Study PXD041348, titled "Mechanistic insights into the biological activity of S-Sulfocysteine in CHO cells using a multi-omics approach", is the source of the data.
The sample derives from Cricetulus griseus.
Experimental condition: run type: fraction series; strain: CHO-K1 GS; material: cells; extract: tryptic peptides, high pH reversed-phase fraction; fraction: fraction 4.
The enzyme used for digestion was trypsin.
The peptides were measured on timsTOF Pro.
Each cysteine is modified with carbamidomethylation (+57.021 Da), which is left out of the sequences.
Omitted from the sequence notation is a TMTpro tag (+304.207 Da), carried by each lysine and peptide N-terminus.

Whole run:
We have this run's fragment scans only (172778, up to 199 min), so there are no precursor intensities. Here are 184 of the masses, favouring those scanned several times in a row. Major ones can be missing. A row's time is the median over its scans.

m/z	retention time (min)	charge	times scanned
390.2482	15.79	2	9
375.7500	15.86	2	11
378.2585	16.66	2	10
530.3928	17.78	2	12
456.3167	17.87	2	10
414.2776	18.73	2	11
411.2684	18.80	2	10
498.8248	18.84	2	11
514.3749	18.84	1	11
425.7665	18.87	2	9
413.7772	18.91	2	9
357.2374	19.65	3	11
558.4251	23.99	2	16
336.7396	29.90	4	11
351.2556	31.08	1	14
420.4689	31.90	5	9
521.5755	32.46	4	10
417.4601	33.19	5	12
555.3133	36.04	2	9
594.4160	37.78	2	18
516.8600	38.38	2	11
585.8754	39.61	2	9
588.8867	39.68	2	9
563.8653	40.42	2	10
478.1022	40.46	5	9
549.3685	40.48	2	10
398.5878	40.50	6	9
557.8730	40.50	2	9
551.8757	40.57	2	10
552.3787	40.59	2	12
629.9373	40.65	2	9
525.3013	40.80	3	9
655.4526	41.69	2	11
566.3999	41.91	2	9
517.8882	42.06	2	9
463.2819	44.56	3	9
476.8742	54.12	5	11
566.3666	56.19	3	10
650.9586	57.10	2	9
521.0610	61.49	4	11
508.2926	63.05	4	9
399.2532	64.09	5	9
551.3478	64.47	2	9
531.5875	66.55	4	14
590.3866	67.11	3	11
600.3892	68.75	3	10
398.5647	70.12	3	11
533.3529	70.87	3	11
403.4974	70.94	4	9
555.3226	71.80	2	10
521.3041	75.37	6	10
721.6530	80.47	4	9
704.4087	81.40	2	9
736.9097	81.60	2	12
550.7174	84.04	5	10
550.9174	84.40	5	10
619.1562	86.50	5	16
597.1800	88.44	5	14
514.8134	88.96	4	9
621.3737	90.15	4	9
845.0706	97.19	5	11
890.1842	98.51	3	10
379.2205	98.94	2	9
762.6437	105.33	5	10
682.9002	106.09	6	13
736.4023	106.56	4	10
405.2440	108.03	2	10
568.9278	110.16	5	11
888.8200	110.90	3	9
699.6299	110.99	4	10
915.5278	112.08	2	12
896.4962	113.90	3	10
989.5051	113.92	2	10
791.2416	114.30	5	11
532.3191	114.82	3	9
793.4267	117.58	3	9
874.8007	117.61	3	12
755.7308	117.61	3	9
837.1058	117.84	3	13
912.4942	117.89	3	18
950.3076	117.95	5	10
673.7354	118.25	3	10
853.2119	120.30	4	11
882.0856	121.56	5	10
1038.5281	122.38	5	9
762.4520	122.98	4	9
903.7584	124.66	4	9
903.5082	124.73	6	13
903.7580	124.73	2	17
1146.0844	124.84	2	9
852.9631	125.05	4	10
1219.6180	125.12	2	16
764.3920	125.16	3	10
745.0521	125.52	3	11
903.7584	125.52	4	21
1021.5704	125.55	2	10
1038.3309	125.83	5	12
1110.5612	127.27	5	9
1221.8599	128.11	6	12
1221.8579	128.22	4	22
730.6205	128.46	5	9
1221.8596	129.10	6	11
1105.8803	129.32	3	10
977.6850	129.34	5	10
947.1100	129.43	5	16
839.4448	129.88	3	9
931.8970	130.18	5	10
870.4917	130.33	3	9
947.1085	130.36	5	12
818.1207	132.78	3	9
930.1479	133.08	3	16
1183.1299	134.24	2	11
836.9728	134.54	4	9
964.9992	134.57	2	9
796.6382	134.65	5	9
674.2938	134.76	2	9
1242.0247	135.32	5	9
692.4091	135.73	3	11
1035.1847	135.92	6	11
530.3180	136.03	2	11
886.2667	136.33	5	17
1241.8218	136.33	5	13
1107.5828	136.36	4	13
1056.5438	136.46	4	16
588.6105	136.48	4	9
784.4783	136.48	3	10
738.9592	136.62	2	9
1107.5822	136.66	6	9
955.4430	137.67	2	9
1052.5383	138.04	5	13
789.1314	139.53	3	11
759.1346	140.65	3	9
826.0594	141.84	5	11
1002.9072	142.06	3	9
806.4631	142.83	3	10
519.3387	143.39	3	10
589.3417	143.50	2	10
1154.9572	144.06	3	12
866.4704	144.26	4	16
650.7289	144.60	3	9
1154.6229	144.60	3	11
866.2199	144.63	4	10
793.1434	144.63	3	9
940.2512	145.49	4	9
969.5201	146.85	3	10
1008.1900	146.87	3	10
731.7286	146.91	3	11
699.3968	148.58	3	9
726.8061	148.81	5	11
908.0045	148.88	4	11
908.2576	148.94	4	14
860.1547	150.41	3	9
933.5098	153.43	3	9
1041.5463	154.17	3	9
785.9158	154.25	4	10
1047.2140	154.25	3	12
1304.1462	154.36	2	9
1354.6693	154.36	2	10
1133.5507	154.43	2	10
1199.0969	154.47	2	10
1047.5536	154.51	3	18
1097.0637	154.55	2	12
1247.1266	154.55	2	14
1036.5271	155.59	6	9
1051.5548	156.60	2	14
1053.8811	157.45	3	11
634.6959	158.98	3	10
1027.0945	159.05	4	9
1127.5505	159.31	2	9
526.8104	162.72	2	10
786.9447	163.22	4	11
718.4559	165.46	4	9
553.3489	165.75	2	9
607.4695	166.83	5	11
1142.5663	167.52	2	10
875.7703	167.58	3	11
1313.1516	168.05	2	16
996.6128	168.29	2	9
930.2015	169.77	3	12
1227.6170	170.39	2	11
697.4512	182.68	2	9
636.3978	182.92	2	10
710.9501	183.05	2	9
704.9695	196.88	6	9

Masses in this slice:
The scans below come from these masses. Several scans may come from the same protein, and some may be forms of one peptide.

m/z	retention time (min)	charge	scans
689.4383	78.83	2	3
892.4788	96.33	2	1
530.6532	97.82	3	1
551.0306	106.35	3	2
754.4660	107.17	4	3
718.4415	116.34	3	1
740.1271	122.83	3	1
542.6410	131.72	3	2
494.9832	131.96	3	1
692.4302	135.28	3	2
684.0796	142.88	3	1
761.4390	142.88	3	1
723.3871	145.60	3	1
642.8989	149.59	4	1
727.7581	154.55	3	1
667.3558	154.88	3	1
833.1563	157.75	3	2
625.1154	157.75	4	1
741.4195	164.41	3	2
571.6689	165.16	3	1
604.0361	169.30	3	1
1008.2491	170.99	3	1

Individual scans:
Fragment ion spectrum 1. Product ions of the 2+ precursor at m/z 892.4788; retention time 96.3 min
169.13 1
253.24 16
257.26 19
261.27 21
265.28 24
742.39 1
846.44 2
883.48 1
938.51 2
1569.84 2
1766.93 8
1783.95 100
Proposed sequence: NGPLCPVCMK
Probability correct: 0.60
From: DNA polymerase (H671_xg20590, A0A061HZJ2), if the peptide is right
Peak assignments: 742.39: y3, 846.44: b5, 883.48: parent-18^2, 938.51: y5, 1783.95: parent

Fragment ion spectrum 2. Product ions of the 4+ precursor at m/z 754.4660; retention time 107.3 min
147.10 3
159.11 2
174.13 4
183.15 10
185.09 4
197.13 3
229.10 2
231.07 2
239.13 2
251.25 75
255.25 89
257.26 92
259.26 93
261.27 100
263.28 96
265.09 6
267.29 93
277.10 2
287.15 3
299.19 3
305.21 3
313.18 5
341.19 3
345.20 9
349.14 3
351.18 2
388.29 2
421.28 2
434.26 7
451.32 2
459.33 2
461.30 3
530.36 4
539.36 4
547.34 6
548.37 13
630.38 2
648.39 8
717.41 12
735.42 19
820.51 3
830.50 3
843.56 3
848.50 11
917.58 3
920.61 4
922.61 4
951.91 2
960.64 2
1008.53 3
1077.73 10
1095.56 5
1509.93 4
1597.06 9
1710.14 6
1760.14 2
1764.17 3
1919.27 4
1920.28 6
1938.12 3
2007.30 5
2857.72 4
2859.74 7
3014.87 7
Proposed sequence: ELTSICSPIISKPKPK
Probability correct: 0.90
From: Heat shock 70 kDa protein 4 (Hspa4, A0A9J7JVZ4)
Peak assignments: 305.21: whole tag, 434.26: b1, 451.32: y1, 530.36: y2-18, 539.36: y4^2, 547.34: b2, 548.37: y2, 630.38: b3-18, 648.39: b3, 717.41: b4-18, 735.42: b4, 820.51: a5, 830.50: b5-18, 848.50: b5, 960.64: y9^2, 1008.53: b6, 1077.73: y4, 1095.56: b7, 1597.06: y6, 1710.14: y7, 1920.28: y9, 1938.12: b12, 2007.30: y10

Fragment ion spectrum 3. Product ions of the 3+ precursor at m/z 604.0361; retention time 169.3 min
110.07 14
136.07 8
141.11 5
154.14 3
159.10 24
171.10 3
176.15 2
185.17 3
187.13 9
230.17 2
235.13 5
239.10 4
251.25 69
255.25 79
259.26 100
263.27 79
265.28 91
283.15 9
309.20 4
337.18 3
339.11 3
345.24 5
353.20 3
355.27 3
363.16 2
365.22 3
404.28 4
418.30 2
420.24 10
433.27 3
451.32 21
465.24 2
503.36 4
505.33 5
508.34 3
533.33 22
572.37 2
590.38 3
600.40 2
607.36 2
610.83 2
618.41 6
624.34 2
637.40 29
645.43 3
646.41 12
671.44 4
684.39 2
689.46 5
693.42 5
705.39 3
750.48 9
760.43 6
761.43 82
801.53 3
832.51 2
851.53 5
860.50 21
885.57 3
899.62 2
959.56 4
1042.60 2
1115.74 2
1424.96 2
Proposed sequence: DLIDVVTLWK
Probability correct: 0.99
From: LOW QUALITY PROTEIN: F-box only protein 6 isoform X2 (LOC100762938, A0A9J7JEQ9)
Peak assignments: 420.24: b1, 451.32: y1, 505.33: a2, 533.33: b2, 618.41: a3, 637.40: y2, 646.41: b3, 750.48: y3, 761.43: b4, 832.51: a5, 851.53: y4, 860.50: b5, 959.56: b6, 1042.60: b7-18

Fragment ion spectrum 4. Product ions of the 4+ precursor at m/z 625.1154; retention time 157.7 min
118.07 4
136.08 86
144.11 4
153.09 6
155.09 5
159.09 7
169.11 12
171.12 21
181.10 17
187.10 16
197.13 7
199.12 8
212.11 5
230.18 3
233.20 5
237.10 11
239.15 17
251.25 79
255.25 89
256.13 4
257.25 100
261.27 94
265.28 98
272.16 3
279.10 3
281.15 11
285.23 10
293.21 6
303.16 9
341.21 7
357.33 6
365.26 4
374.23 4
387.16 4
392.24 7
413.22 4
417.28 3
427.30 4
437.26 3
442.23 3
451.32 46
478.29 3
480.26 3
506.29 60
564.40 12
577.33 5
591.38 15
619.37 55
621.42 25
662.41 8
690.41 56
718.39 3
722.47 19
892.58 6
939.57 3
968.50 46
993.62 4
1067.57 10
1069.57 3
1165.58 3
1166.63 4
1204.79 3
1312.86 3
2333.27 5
Proposed sequence: SNLAYDVVQLPTGLTGIK
Probability correct: 0.60
Alternative assignments: SNIAYDVVQLPTGLTGIK 0.35
Mass alone cannot separate the I and L versions.
From: Heat shock 70 kDa protein 4 (Hspa4, A0A9J7JVZ4)
Peak assignments under the best match: 136.08: imm(Y), 341.21: internal VQL, 392.24: b1, 442.23: internal DVVQ, 451.32: y1, 478.29: a2, 506.29: b2, 564.40: y2, 591.38: a3, 619.37: b3, 621.42: y3, 662.41: a4, 690.41: b4, 722.47: y4, 892.58: y6, 968.50: b6, 993.62: y7, 1067.57: b7, 1166.63: b8

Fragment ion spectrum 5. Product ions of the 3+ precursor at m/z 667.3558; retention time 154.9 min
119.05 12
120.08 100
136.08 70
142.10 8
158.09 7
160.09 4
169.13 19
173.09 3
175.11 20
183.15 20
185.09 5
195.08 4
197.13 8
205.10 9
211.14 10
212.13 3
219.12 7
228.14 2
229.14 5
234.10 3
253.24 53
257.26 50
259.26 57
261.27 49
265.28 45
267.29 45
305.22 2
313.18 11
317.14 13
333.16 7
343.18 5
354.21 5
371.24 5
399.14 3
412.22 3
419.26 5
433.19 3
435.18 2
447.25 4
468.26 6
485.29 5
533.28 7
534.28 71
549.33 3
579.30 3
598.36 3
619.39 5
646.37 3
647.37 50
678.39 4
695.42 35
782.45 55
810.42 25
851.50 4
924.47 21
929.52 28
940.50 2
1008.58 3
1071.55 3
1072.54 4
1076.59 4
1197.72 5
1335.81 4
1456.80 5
Proposed sequence: NDIYNFFSPLNPVR
Probability correct: 0.99
From: Heterogeneous nuclear ribonucleoprotein F (Hnrnpf, A0A8C2M9S5)
Peak assignments: 120.08: imm(F), 136.08: imm(Y), 158.09: y1-17, 169.13: internal PV-28, 197.13: internal PV, 211.14: internal PL, 354.21: y3-17, 371.24: y3, 419.26: b1, 468.26: y4-17, 485.29: y4, 534.28: b2, 598.36: y5, 647.37: b3, 678.39: y6-17, 695.42: y6, 782.45: y7, 810.42: b4, 924.47: b5, 929.52: y8, 1071.55: b6, 1072.54: b6 M+1, 1076.59: y9

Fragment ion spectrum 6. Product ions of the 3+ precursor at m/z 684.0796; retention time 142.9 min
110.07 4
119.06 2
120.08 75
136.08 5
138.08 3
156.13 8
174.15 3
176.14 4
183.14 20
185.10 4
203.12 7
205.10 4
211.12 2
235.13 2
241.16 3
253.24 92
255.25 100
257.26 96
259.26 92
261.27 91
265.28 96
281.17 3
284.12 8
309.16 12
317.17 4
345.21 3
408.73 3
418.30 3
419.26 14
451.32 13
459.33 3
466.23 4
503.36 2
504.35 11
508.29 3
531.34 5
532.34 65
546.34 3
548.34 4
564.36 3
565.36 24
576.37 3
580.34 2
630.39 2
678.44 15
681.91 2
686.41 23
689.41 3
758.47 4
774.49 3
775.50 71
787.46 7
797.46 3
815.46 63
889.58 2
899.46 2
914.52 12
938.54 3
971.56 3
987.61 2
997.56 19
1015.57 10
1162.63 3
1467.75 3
Proposed sequence: NLPGEVTFLPLNK
Probability correct: 0.99
From: Structural maintenance of chromosomes protein (Smc3, A0A9J7FPC2)
Peak assignments: 120.08: imm(F), 284.12: internal PGE, 419.26: b1, 451.32: y1, 504.35: a2, 532.34: b2, 548.34: y2-17, 565.36: y2, 678.44: y3, 686.41: b4, 758.47: y4-17, 775.50: y4, 787.46: a5, 815.46: b5, 914.52: b6, 997.56: b7-18, 1015.57: b7, 1162.63: b8

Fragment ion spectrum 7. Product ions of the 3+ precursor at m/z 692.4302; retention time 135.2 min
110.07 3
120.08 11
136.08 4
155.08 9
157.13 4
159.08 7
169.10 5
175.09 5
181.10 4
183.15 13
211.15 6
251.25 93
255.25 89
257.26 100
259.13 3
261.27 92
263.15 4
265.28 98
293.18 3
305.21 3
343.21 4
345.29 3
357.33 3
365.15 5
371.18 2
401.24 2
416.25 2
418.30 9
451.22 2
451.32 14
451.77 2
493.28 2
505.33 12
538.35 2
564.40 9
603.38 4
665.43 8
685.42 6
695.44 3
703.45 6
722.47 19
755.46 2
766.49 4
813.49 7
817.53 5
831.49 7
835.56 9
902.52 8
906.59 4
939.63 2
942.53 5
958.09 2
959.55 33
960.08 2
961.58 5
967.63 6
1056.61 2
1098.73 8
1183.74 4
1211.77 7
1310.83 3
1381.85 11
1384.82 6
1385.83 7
Proposed sequence: LSPTQAGPLALGTLK
Probability correct: 0.99
From: Integrator complex assembly factor BRAT1 (Brat1, A0A8C2MC77)
Peak assignments: 305.21: whole tag, 418.30: b1, 451.32: y1, 505.33: b2, 564.40: y2, 685.42: b4-18, 722.47: y4, 831.49: b5, 835.56: y5, 902.52: b6, 906.59: y6, 959.55: b7, 1098.73: y8-18

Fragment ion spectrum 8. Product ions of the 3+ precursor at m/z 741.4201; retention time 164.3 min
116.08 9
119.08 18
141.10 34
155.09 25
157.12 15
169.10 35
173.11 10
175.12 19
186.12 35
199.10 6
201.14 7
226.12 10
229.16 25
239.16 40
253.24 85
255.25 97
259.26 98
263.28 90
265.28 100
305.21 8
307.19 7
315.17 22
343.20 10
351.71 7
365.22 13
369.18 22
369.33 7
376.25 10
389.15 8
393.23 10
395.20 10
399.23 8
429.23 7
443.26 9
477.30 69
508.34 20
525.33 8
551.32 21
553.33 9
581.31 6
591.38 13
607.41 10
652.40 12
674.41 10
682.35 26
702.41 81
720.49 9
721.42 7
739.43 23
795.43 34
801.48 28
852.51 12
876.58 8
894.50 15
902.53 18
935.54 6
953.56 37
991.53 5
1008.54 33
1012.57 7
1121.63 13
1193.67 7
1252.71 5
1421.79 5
Proposed sequence: ATPQVTQALNVLTTTFGR
Probability correct: 0.99
From: Integrator complex assembly factor BRAT1 (Brat1, A0A8C2MC77)
Peak assignments: 175.12: y1, 305.21: whole tag, 376.25: b1, 477.30: b2, 674.41: a4, 682.35: y6, 702.41: b4, 795.43: y7, 801.48: b5, 894.50: y8, 902.53: b6, 991.53: y9-17, 1008.54: y9, 1012.57: b7-18, 1121.63: y10

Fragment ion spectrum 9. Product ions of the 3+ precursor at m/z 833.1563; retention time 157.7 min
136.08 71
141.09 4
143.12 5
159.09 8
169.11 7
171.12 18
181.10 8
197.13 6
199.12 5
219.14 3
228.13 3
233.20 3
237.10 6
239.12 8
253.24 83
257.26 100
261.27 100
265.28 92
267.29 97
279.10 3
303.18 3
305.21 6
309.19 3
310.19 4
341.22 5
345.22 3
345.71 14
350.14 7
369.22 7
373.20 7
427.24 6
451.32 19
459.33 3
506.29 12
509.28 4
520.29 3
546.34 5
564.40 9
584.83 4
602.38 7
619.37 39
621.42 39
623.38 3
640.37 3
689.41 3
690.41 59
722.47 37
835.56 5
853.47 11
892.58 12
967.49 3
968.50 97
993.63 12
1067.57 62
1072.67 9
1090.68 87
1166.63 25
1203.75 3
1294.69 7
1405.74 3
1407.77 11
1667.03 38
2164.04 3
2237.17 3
Proposed sequence: SNLAYDVVQLPTGLTGIK
Probability correct: 0.60
Alternative assignments: SNIAYDVVQLPTGLTGIK 0.35
Mass alone cannot separate the I and L versions.
From: Heat shock 70 kDa protein 4 (Hspa4, A0A9J7JVZ4)
Peak assignments under the best match: 136.08: imm(Y), 228.13: internal NL, 279.10: internal YD, 305.21: whole tag, 341.22: internal VQL, 451.32: y1, 506.29: b2, 564.40: y2, 602.38: y9^2, 619.37: b3, 621.42: y3, 690.41: b4, 722.47: y4, 835.56: y5, 853.47: b5, 892.58: y6, 968.50: b6, 993.63: y7, 1067.57: b7, 1072.67: y8-18, 1090.68: y8, 1166.63: b8, 1203.75: y9, 1294.69: b9, 1407.77: b10

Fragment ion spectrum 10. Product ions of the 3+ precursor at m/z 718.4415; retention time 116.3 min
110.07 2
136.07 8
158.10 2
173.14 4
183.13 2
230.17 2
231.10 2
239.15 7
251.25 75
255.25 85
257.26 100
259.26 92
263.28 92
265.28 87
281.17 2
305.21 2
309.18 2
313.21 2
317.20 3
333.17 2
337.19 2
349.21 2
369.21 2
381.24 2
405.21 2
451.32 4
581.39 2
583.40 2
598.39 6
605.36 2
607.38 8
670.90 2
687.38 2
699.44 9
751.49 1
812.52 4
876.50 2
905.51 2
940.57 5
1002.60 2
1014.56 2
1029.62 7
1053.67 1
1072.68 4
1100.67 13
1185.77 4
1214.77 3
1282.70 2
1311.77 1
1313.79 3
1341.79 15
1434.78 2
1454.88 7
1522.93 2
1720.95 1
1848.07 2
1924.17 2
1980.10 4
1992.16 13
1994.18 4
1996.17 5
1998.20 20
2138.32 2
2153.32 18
Proposed sequence: KYEAIQLTFK
Probability correct: 0.90
From: Structural maintenance of chromosomes protein (Smc3, A0A9J7FPC2)
Peak assignments: 136.07: imm(Y), 451.32: y1, 598.39: y2, 607.38: b5^2, 699.44: y3, 812.52: y4, 940.57: y5, 1029.62: b3, 1053.67: y6, 1100.67: b4, 1341.79: b6, 1454.88: b7, 2153.32: parent

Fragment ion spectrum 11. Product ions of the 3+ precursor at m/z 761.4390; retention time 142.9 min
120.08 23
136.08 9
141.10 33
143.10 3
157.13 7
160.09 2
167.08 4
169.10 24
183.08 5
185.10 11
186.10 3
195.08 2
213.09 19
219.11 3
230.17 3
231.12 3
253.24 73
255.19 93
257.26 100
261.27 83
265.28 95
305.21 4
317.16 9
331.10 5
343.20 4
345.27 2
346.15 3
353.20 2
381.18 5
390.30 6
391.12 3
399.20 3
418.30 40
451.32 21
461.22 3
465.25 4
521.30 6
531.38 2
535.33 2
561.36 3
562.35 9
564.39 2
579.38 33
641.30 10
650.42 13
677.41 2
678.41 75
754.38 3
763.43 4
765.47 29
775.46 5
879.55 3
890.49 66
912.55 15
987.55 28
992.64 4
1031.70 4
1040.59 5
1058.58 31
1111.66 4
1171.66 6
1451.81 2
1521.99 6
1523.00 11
Proposed sequence: LPYPDPAIAQFSVQK
Probability correct: 0.99
From: Heat shock 70 kDa protein 4 (Hspa4, A0A9J7JVZ4)
Peak assignments: 120.08: imm(F), 136.08: imm(Y), 305.21: whole tag, 390.30: a1, 418.30: b1, 451.32: y1, 561.36: y2-18, 562.35: y2-17, 579.38: y2, 641.30: internal PYPDPA, 650.42: a3, 678.41: b3, 765.47: y4, 775.46: b4, 890.49: b5, 912.55: y5, 987.55: b6, 1040.59: y6, 1058.58: b7, 1171.66: b8

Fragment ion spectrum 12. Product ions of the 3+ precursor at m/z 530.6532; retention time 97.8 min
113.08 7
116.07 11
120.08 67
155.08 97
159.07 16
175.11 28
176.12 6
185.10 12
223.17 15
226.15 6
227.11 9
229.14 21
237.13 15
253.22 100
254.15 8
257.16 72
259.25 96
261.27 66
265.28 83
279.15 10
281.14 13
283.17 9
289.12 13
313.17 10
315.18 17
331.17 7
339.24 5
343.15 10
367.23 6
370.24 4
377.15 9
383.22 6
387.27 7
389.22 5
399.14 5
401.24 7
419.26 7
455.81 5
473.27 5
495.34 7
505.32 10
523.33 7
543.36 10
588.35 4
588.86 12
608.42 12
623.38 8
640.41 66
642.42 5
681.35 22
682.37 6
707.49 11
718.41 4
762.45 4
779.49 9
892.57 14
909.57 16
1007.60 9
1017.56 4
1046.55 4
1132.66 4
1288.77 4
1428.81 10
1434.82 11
Proposed sequence: NFDLRPGVIVR
Probability correct: 0.99
From: S-adenosylmethionine synthase (Mat2a, A0A9J7GG14)
Peak assignments: 120.08: imm(F), 257.16: y2-17, 367.23: internal PGVI, 370.24: y3-17, 387.27: y3, 419.26: b1, 543.36: y5, 623.38: y6-17, 640.41: y6, 681.35: b3, 779.49: y7-17, 892.57: y8-17, 1007.60: y9-17

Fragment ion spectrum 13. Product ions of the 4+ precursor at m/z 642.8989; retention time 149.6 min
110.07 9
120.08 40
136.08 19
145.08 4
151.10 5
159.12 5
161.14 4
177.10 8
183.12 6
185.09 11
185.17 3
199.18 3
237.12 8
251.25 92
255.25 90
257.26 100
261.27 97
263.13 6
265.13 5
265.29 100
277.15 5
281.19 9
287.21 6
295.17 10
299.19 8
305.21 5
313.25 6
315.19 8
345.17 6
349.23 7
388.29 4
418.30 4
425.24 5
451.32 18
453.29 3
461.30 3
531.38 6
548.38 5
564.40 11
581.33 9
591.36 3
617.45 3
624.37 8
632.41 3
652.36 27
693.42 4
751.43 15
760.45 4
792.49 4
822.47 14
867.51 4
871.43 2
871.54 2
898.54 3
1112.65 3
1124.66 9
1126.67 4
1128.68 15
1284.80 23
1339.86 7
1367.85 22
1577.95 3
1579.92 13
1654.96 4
Proposed sequence: FEAVALKPDLVNVIK
Probability correct: 0.90
From: DNA polymerase (H671_xg20590, A0A061HZJ2)
Peak assignments: 120.08: imm(F), 305.21: whole tag, 451.32: y1, 564.40: y2, 581.33: b2, 624.37: a3, 652.36: b3, 751.43: b4, 822.47: b5, 1284.80: parent^2, 1339.86: a7, 1367.85: b7, 1579.92: b9

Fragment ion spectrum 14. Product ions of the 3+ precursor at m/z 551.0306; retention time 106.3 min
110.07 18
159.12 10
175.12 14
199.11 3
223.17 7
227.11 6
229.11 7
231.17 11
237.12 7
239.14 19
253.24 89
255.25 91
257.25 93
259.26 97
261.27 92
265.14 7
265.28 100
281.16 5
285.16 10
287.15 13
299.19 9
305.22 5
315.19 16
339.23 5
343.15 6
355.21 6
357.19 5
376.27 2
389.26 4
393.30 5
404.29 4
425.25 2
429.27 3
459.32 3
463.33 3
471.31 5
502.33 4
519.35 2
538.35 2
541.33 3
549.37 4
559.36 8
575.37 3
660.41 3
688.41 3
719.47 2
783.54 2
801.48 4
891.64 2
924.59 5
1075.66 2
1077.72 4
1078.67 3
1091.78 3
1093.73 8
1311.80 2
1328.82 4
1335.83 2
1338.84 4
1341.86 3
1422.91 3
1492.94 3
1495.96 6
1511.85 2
Proposed sequence: IKLEGIITR
Probability correct: 0.90
From: Structural maintenance of chromosomes protein (Smc3, A0A9J7FPC2)
Peak assignments: 175.12: y1, 502.33: y4, 538.35: b4-17^2, 559.36: y5, 575.37: b5^2, 688.41: y6, 801.48: y7

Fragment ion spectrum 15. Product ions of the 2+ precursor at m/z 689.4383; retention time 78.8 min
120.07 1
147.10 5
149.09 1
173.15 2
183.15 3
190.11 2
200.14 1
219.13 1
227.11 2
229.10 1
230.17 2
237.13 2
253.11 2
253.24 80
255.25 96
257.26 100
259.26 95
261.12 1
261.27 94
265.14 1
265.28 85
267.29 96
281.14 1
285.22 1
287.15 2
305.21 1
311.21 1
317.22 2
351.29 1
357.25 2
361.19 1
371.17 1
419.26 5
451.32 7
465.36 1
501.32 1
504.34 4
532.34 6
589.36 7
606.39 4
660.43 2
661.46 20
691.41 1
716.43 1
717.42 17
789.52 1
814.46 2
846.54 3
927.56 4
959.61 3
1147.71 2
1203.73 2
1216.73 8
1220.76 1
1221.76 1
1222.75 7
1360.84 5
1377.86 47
Proposed sequence: NLGQPIK
Probability correct: 0.90
From: Heat shock 70 kDa protein 4 (Hspa4, A0A9J7JVZ4)
Peak assignments: 305.21: whole tag, 419.26: b1, 451.32: y1, 504.34: a2, 532.34: b2, 589.36: b3, 661.46: y3, 717.42: b4, 789.52: y4, 814.46: b5, 846.54: y5, 927.56: b6, 959.61: y6, 1377.86: parent

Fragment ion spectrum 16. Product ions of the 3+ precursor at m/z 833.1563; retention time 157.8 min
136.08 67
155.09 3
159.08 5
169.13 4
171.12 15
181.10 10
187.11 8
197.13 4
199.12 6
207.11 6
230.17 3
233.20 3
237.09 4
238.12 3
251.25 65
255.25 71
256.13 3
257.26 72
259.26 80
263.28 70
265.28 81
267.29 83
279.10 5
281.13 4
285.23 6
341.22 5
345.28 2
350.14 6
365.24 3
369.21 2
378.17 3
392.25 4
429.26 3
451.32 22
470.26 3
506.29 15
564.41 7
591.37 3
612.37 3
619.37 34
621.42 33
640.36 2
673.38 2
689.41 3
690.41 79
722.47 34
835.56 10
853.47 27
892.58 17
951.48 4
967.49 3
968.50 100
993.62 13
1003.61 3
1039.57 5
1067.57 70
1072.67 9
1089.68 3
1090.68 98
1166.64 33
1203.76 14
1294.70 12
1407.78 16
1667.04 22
Proposed sequence: SNLAYDVVQLPTGLTGIK
Probability correct: 0.60
Alternative assignments: SNIAYDVVQLPTGLTGIK 0.35
Mass alone cannot separate the I and L versions.
From: Heat shock 70 kDa protein 4 (Hspa4, A0A9J7JVZ4)
Peak assignments under the best match: 136.08: imm(Y), 238.12: internal PTG-18, 256.13: internal PTG, 341.22: internal VQL, 350.14: internal AYD, 369.21: internal LPTG, 378.17: internal YDV, 392.25: b1, 451.32: y1, 470.26: internal PTGLT, 506.29: b2, 564.41: y2, 591.37: a3, 619.37: b3, 621.42: y3, 673.38: b4-17, 690.41: b4, 722.47: y4, 835.56: y5, 853.47: b5, 892.58: y6, 968.50: b6, 993.62: y7, 1039.57: a7, 1067.57: b7, 1072.67: y8-18, 1090.68: y8, 1166.64: b8, 1203.76: y9, 1294.70: b9, 1407.78: b10

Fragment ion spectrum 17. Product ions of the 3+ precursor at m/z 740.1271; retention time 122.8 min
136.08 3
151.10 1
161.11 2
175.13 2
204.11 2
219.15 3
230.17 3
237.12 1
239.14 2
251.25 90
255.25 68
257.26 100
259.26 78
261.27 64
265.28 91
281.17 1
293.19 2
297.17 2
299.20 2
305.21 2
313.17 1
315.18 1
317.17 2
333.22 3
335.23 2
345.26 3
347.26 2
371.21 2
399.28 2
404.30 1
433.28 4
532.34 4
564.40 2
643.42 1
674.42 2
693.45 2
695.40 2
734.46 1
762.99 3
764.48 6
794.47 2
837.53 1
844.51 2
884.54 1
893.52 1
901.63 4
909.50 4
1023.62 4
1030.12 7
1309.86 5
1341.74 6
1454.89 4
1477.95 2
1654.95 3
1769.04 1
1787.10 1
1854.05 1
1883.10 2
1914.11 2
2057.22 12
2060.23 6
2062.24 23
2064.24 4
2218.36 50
Proposed sequence: QVYVDKLAELK
Probability correct: 0.90
From: Heat shock 70 kDa protein 4 (Hspa4, A0A9J7JVZ4)
Peak assignments: 136.08: imm(Y), 305.21: whole tag, 433.28: b1, 532.34: b2, 564.40: y2, 693.45: y3, 695.40: b3, 734.46: parent-17^3, 764.48: y4, 794.47: b4, 884.54: b10^2, 909.50: b5, 1309.86: y6, 1454.89: b7, 1654.95: b9, 1769.04: y10-17, 2218.36: parent

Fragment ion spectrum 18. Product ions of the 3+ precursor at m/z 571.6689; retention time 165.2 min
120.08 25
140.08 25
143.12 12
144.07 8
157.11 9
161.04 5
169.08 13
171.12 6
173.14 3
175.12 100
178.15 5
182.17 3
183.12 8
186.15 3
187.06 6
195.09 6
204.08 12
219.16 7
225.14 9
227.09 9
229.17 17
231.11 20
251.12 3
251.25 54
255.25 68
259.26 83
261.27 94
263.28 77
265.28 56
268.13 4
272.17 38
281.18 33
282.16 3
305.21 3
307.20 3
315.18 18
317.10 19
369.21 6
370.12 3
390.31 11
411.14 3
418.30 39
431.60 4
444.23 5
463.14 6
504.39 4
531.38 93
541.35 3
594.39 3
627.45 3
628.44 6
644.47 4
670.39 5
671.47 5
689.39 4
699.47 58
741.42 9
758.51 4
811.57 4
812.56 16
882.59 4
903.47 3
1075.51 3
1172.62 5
Proposed sequence: LLPALCAVLADPR
Probability correct: 0.99
From: Integrator complex assembly factor BRAT1 (Brat1, A0A8C2MC77)
Peak assignments: 175.12: y1, 272.17: y2, 418.30: b1, 444.23: internal LCAV, 531.38: b2, 628.44: b3, 670.39: y6, 699.47: b4, 741.42: y7, 812.56: b5

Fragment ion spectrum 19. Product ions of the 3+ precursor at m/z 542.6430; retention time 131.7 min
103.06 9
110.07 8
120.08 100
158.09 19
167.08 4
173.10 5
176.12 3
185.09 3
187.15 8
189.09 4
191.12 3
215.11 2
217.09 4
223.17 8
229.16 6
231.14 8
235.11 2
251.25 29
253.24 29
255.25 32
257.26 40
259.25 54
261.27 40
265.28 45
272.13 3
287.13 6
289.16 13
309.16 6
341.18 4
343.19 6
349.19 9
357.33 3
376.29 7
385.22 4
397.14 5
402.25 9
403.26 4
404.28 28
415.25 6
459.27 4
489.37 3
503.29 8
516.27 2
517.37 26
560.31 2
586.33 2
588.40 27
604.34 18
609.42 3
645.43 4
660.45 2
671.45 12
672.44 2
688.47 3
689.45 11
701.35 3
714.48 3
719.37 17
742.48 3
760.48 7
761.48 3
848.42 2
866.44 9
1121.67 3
Proposed sequence: VLATAFDTTLGGR
Probability correct: 0.99
From: Heat shock 70 kDa protein 4 (Hspa4, A0A9J7JVZ4)
Peak assignments: 120.08: imm(F), 158.09: y1-17, 272.13: y3-17, 289.16: y3, 376.29: a1, 385.22: y4-17, 402.25: y4, 404.28: b1, 489.37: a2, 503.29: y5, 517.37: b2, 586.33: y6-18, 588.40: b3, 604.34: y6, 671.45: b4-18, 689.45: b4, 701.35: y7-18, 719.37: y7, 742.48: b5-18, 760.48: b5, 848.42: y8-18, 866.44: y8

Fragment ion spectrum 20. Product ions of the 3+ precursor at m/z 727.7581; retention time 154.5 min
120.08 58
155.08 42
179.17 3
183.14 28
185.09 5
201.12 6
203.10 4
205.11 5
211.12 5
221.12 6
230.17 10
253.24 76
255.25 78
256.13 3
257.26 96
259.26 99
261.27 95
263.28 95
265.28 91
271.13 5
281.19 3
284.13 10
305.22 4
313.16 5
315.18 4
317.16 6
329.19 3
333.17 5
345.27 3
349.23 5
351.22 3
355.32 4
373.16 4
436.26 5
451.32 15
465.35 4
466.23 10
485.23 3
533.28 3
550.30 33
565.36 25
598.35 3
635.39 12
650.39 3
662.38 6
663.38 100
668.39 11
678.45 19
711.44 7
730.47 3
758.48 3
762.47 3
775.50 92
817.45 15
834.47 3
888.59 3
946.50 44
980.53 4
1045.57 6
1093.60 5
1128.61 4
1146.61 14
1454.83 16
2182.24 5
Against scan 6, the neutral mass is about 131.04 Da heavier. Recurring here: that scan's y1, y2, y3 and y4. Moved by the same mass: scan 6's b1 to 550.30 (b2 here), b2 to 663.38 (b3 here), b4 to 817.45 (b5 here), b5 to 946.50 (b6 here), b6 to 1045.57 (b7 here).
Proposed sequence: MNLPGEVTFLPLNK
Probability correct: 0.99
From: Structural maintenance of chromosomes protein (Smc3, A0A9J7FPC2)
Peak assignments: 120.08: imm(F), 436.26: b1, 451.32: y1, 550.30: b2, 565.36: y2, 635.39: a3, 663.38: b3, 678.45: y3, 758.48: y4-17, 775.50: y4, 817.45: b5, 946.50: b6, 1045.57: b7, 1146.61: b8

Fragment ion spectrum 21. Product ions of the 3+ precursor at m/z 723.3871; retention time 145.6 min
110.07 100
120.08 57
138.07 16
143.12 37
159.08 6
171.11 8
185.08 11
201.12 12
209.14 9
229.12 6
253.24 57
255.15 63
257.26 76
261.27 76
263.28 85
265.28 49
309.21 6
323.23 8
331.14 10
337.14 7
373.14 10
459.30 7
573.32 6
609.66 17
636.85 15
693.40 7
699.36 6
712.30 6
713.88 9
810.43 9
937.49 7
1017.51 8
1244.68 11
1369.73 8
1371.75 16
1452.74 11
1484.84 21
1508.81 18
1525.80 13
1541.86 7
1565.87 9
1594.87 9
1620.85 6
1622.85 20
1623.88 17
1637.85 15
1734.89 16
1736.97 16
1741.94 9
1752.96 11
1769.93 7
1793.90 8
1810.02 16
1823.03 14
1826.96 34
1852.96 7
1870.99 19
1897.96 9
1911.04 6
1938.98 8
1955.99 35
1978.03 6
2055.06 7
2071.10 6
Proposed sequence: no reliable match

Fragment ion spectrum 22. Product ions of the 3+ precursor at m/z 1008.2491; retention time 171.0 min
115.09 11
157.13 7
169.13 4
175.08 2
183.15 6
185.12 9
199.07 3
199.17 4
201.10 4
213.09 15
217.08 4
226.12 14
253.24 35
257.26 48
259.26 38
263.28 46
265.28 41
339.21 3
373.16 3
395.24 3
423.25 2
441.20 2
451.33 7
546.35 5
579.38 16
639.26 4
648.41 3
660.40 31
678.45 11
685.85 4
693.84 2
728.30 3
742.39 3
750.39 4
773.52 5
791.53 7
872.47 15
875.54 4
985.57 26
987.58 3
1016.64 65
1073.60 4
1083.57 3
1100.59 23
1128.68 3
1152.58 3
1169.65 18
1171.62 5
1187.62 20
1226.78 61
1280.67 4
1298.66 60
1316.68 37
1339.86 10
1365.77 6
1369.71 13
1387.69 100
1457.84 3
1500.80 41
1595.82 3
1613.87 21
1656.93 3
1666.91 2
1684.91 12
Proposed sequence: no confident match

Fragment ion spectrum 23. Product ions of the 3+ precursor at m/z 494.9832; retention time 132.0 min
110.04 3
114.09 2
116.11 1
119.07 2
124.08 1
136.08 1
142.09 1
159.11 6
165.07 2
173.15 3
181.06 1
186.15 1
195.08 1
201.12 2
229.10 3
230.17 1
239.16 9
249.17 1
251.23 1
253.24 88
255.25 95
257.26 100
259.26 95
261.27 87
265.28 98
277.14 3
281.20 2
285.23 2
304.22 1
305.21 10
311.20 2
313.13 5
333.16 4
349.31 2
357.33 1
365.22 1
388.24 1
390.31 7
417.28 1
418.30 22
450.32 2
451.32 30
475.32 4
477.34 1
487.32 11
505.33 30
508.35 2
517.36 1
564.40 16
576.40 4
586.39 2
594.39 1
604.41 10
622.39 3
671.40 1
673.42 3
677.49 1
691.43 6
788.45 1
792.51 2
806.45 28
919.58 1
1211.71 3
Proposed sequence: ISVSDLLK
Probability correct: 0.99
From: Leukocyte surface antigen CD47 (Cd47, A0A9J7FWF8)
Peak assignments: 305.21: whole tag, 390.31: a1, 418.30: b1, 451.32: y1, 477.34: a2, 487.32: b2-18, 505.33: b2, 564.40: y2, 576.40: a3, 586.39: b3-18, 604.41: b3, 673.42: b4-18, 677.49: y3, 691.43: b4, 788.45: b5-18, 792.51: y4, 806.45: b5

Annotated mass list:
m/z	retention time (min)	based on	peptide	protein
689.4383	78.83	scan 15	NLGQPIK	Hspa4
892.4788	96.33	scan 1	NGPLCPVCMK (uncertain)	DNA polymerase (A0A061HZJ2), if the peptide is right
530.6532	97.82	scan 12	NFDLRPGVIVR	Mat2a
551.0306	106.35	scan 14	IKLEGIITR	Smc3
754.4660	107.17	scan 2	ELTSICSPIISKPKPK	Hspa4
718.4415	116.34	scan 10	KYEAIQLTFK	Smc3
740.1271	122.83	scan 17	QVYVDKLAELK	Hspa4
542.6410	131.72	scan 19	VLATAFDTTLGGR	Hspa4
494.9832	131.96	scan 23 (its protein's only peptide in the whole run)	ISVSDLLK	Cd47 (rests on one peptide)
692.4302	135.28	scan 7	LSPTQAGPLALGTLK	Brat1
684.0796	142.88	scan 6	NLPGEVTFLPLNK	Smc3
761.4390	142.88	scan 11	LPYPDPAIAQFSVQK	Hspa4
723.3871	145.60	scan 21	unlabelled	-
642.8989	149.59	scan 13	FEAVALKPDLVNVIK	DNA polymerase (A0A061HZJ2)
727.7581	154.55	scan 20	MNLPGEVTFLPLNK	Smc3
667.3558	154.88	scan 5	NDIYNFFSPLNPVR	Hnrnpf
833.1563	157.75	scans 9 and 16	SNLAYDVVQLPTGLTGIK (I or L uncertain)	Hspa4
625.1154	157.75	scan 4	SNLAYDVVQLPTGLTGIK (I or L uncertain)	Hspa4
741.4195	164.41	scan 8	ATPQVTQALNVLTTTFGR	Brat1
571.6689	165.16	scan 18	LLPALCAVLADPR	Brat1
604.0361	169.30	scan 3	DLIDVVTLWK	LOW QUALITY PROTEIN: F-box only protein 6 isoform X2 (A0A9J7JEQ9)
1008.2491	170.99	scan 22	unlabelled	-

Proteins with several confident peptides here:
- Scans 2, 4, 9, 11, 15, 16, 17 and 19: 6 peptides of Heat shock 70 kDa protein 4 (Hspa4, A0A9J7JVZ4). These scans cover residues 85-102, 222-234, 452-466, 669-686 and 774-789 of its 840 residues.
- Scans 6, 10, 14 and 20: 4 peptides of Structural maintenance of chromosomes protein (Smc3, A0A9J7FPC2). These scans cover residues 579-592, 819-827 and 1025-1034 of its 1217 residues.
- Scans 7, 8 and 18: 3 peptides of Integrator complex assembly factor BRAT1 (Brat1, A0A8C2MC77). These scans cover residues 32-44, 234-251 and 314-328 of its 846 residues.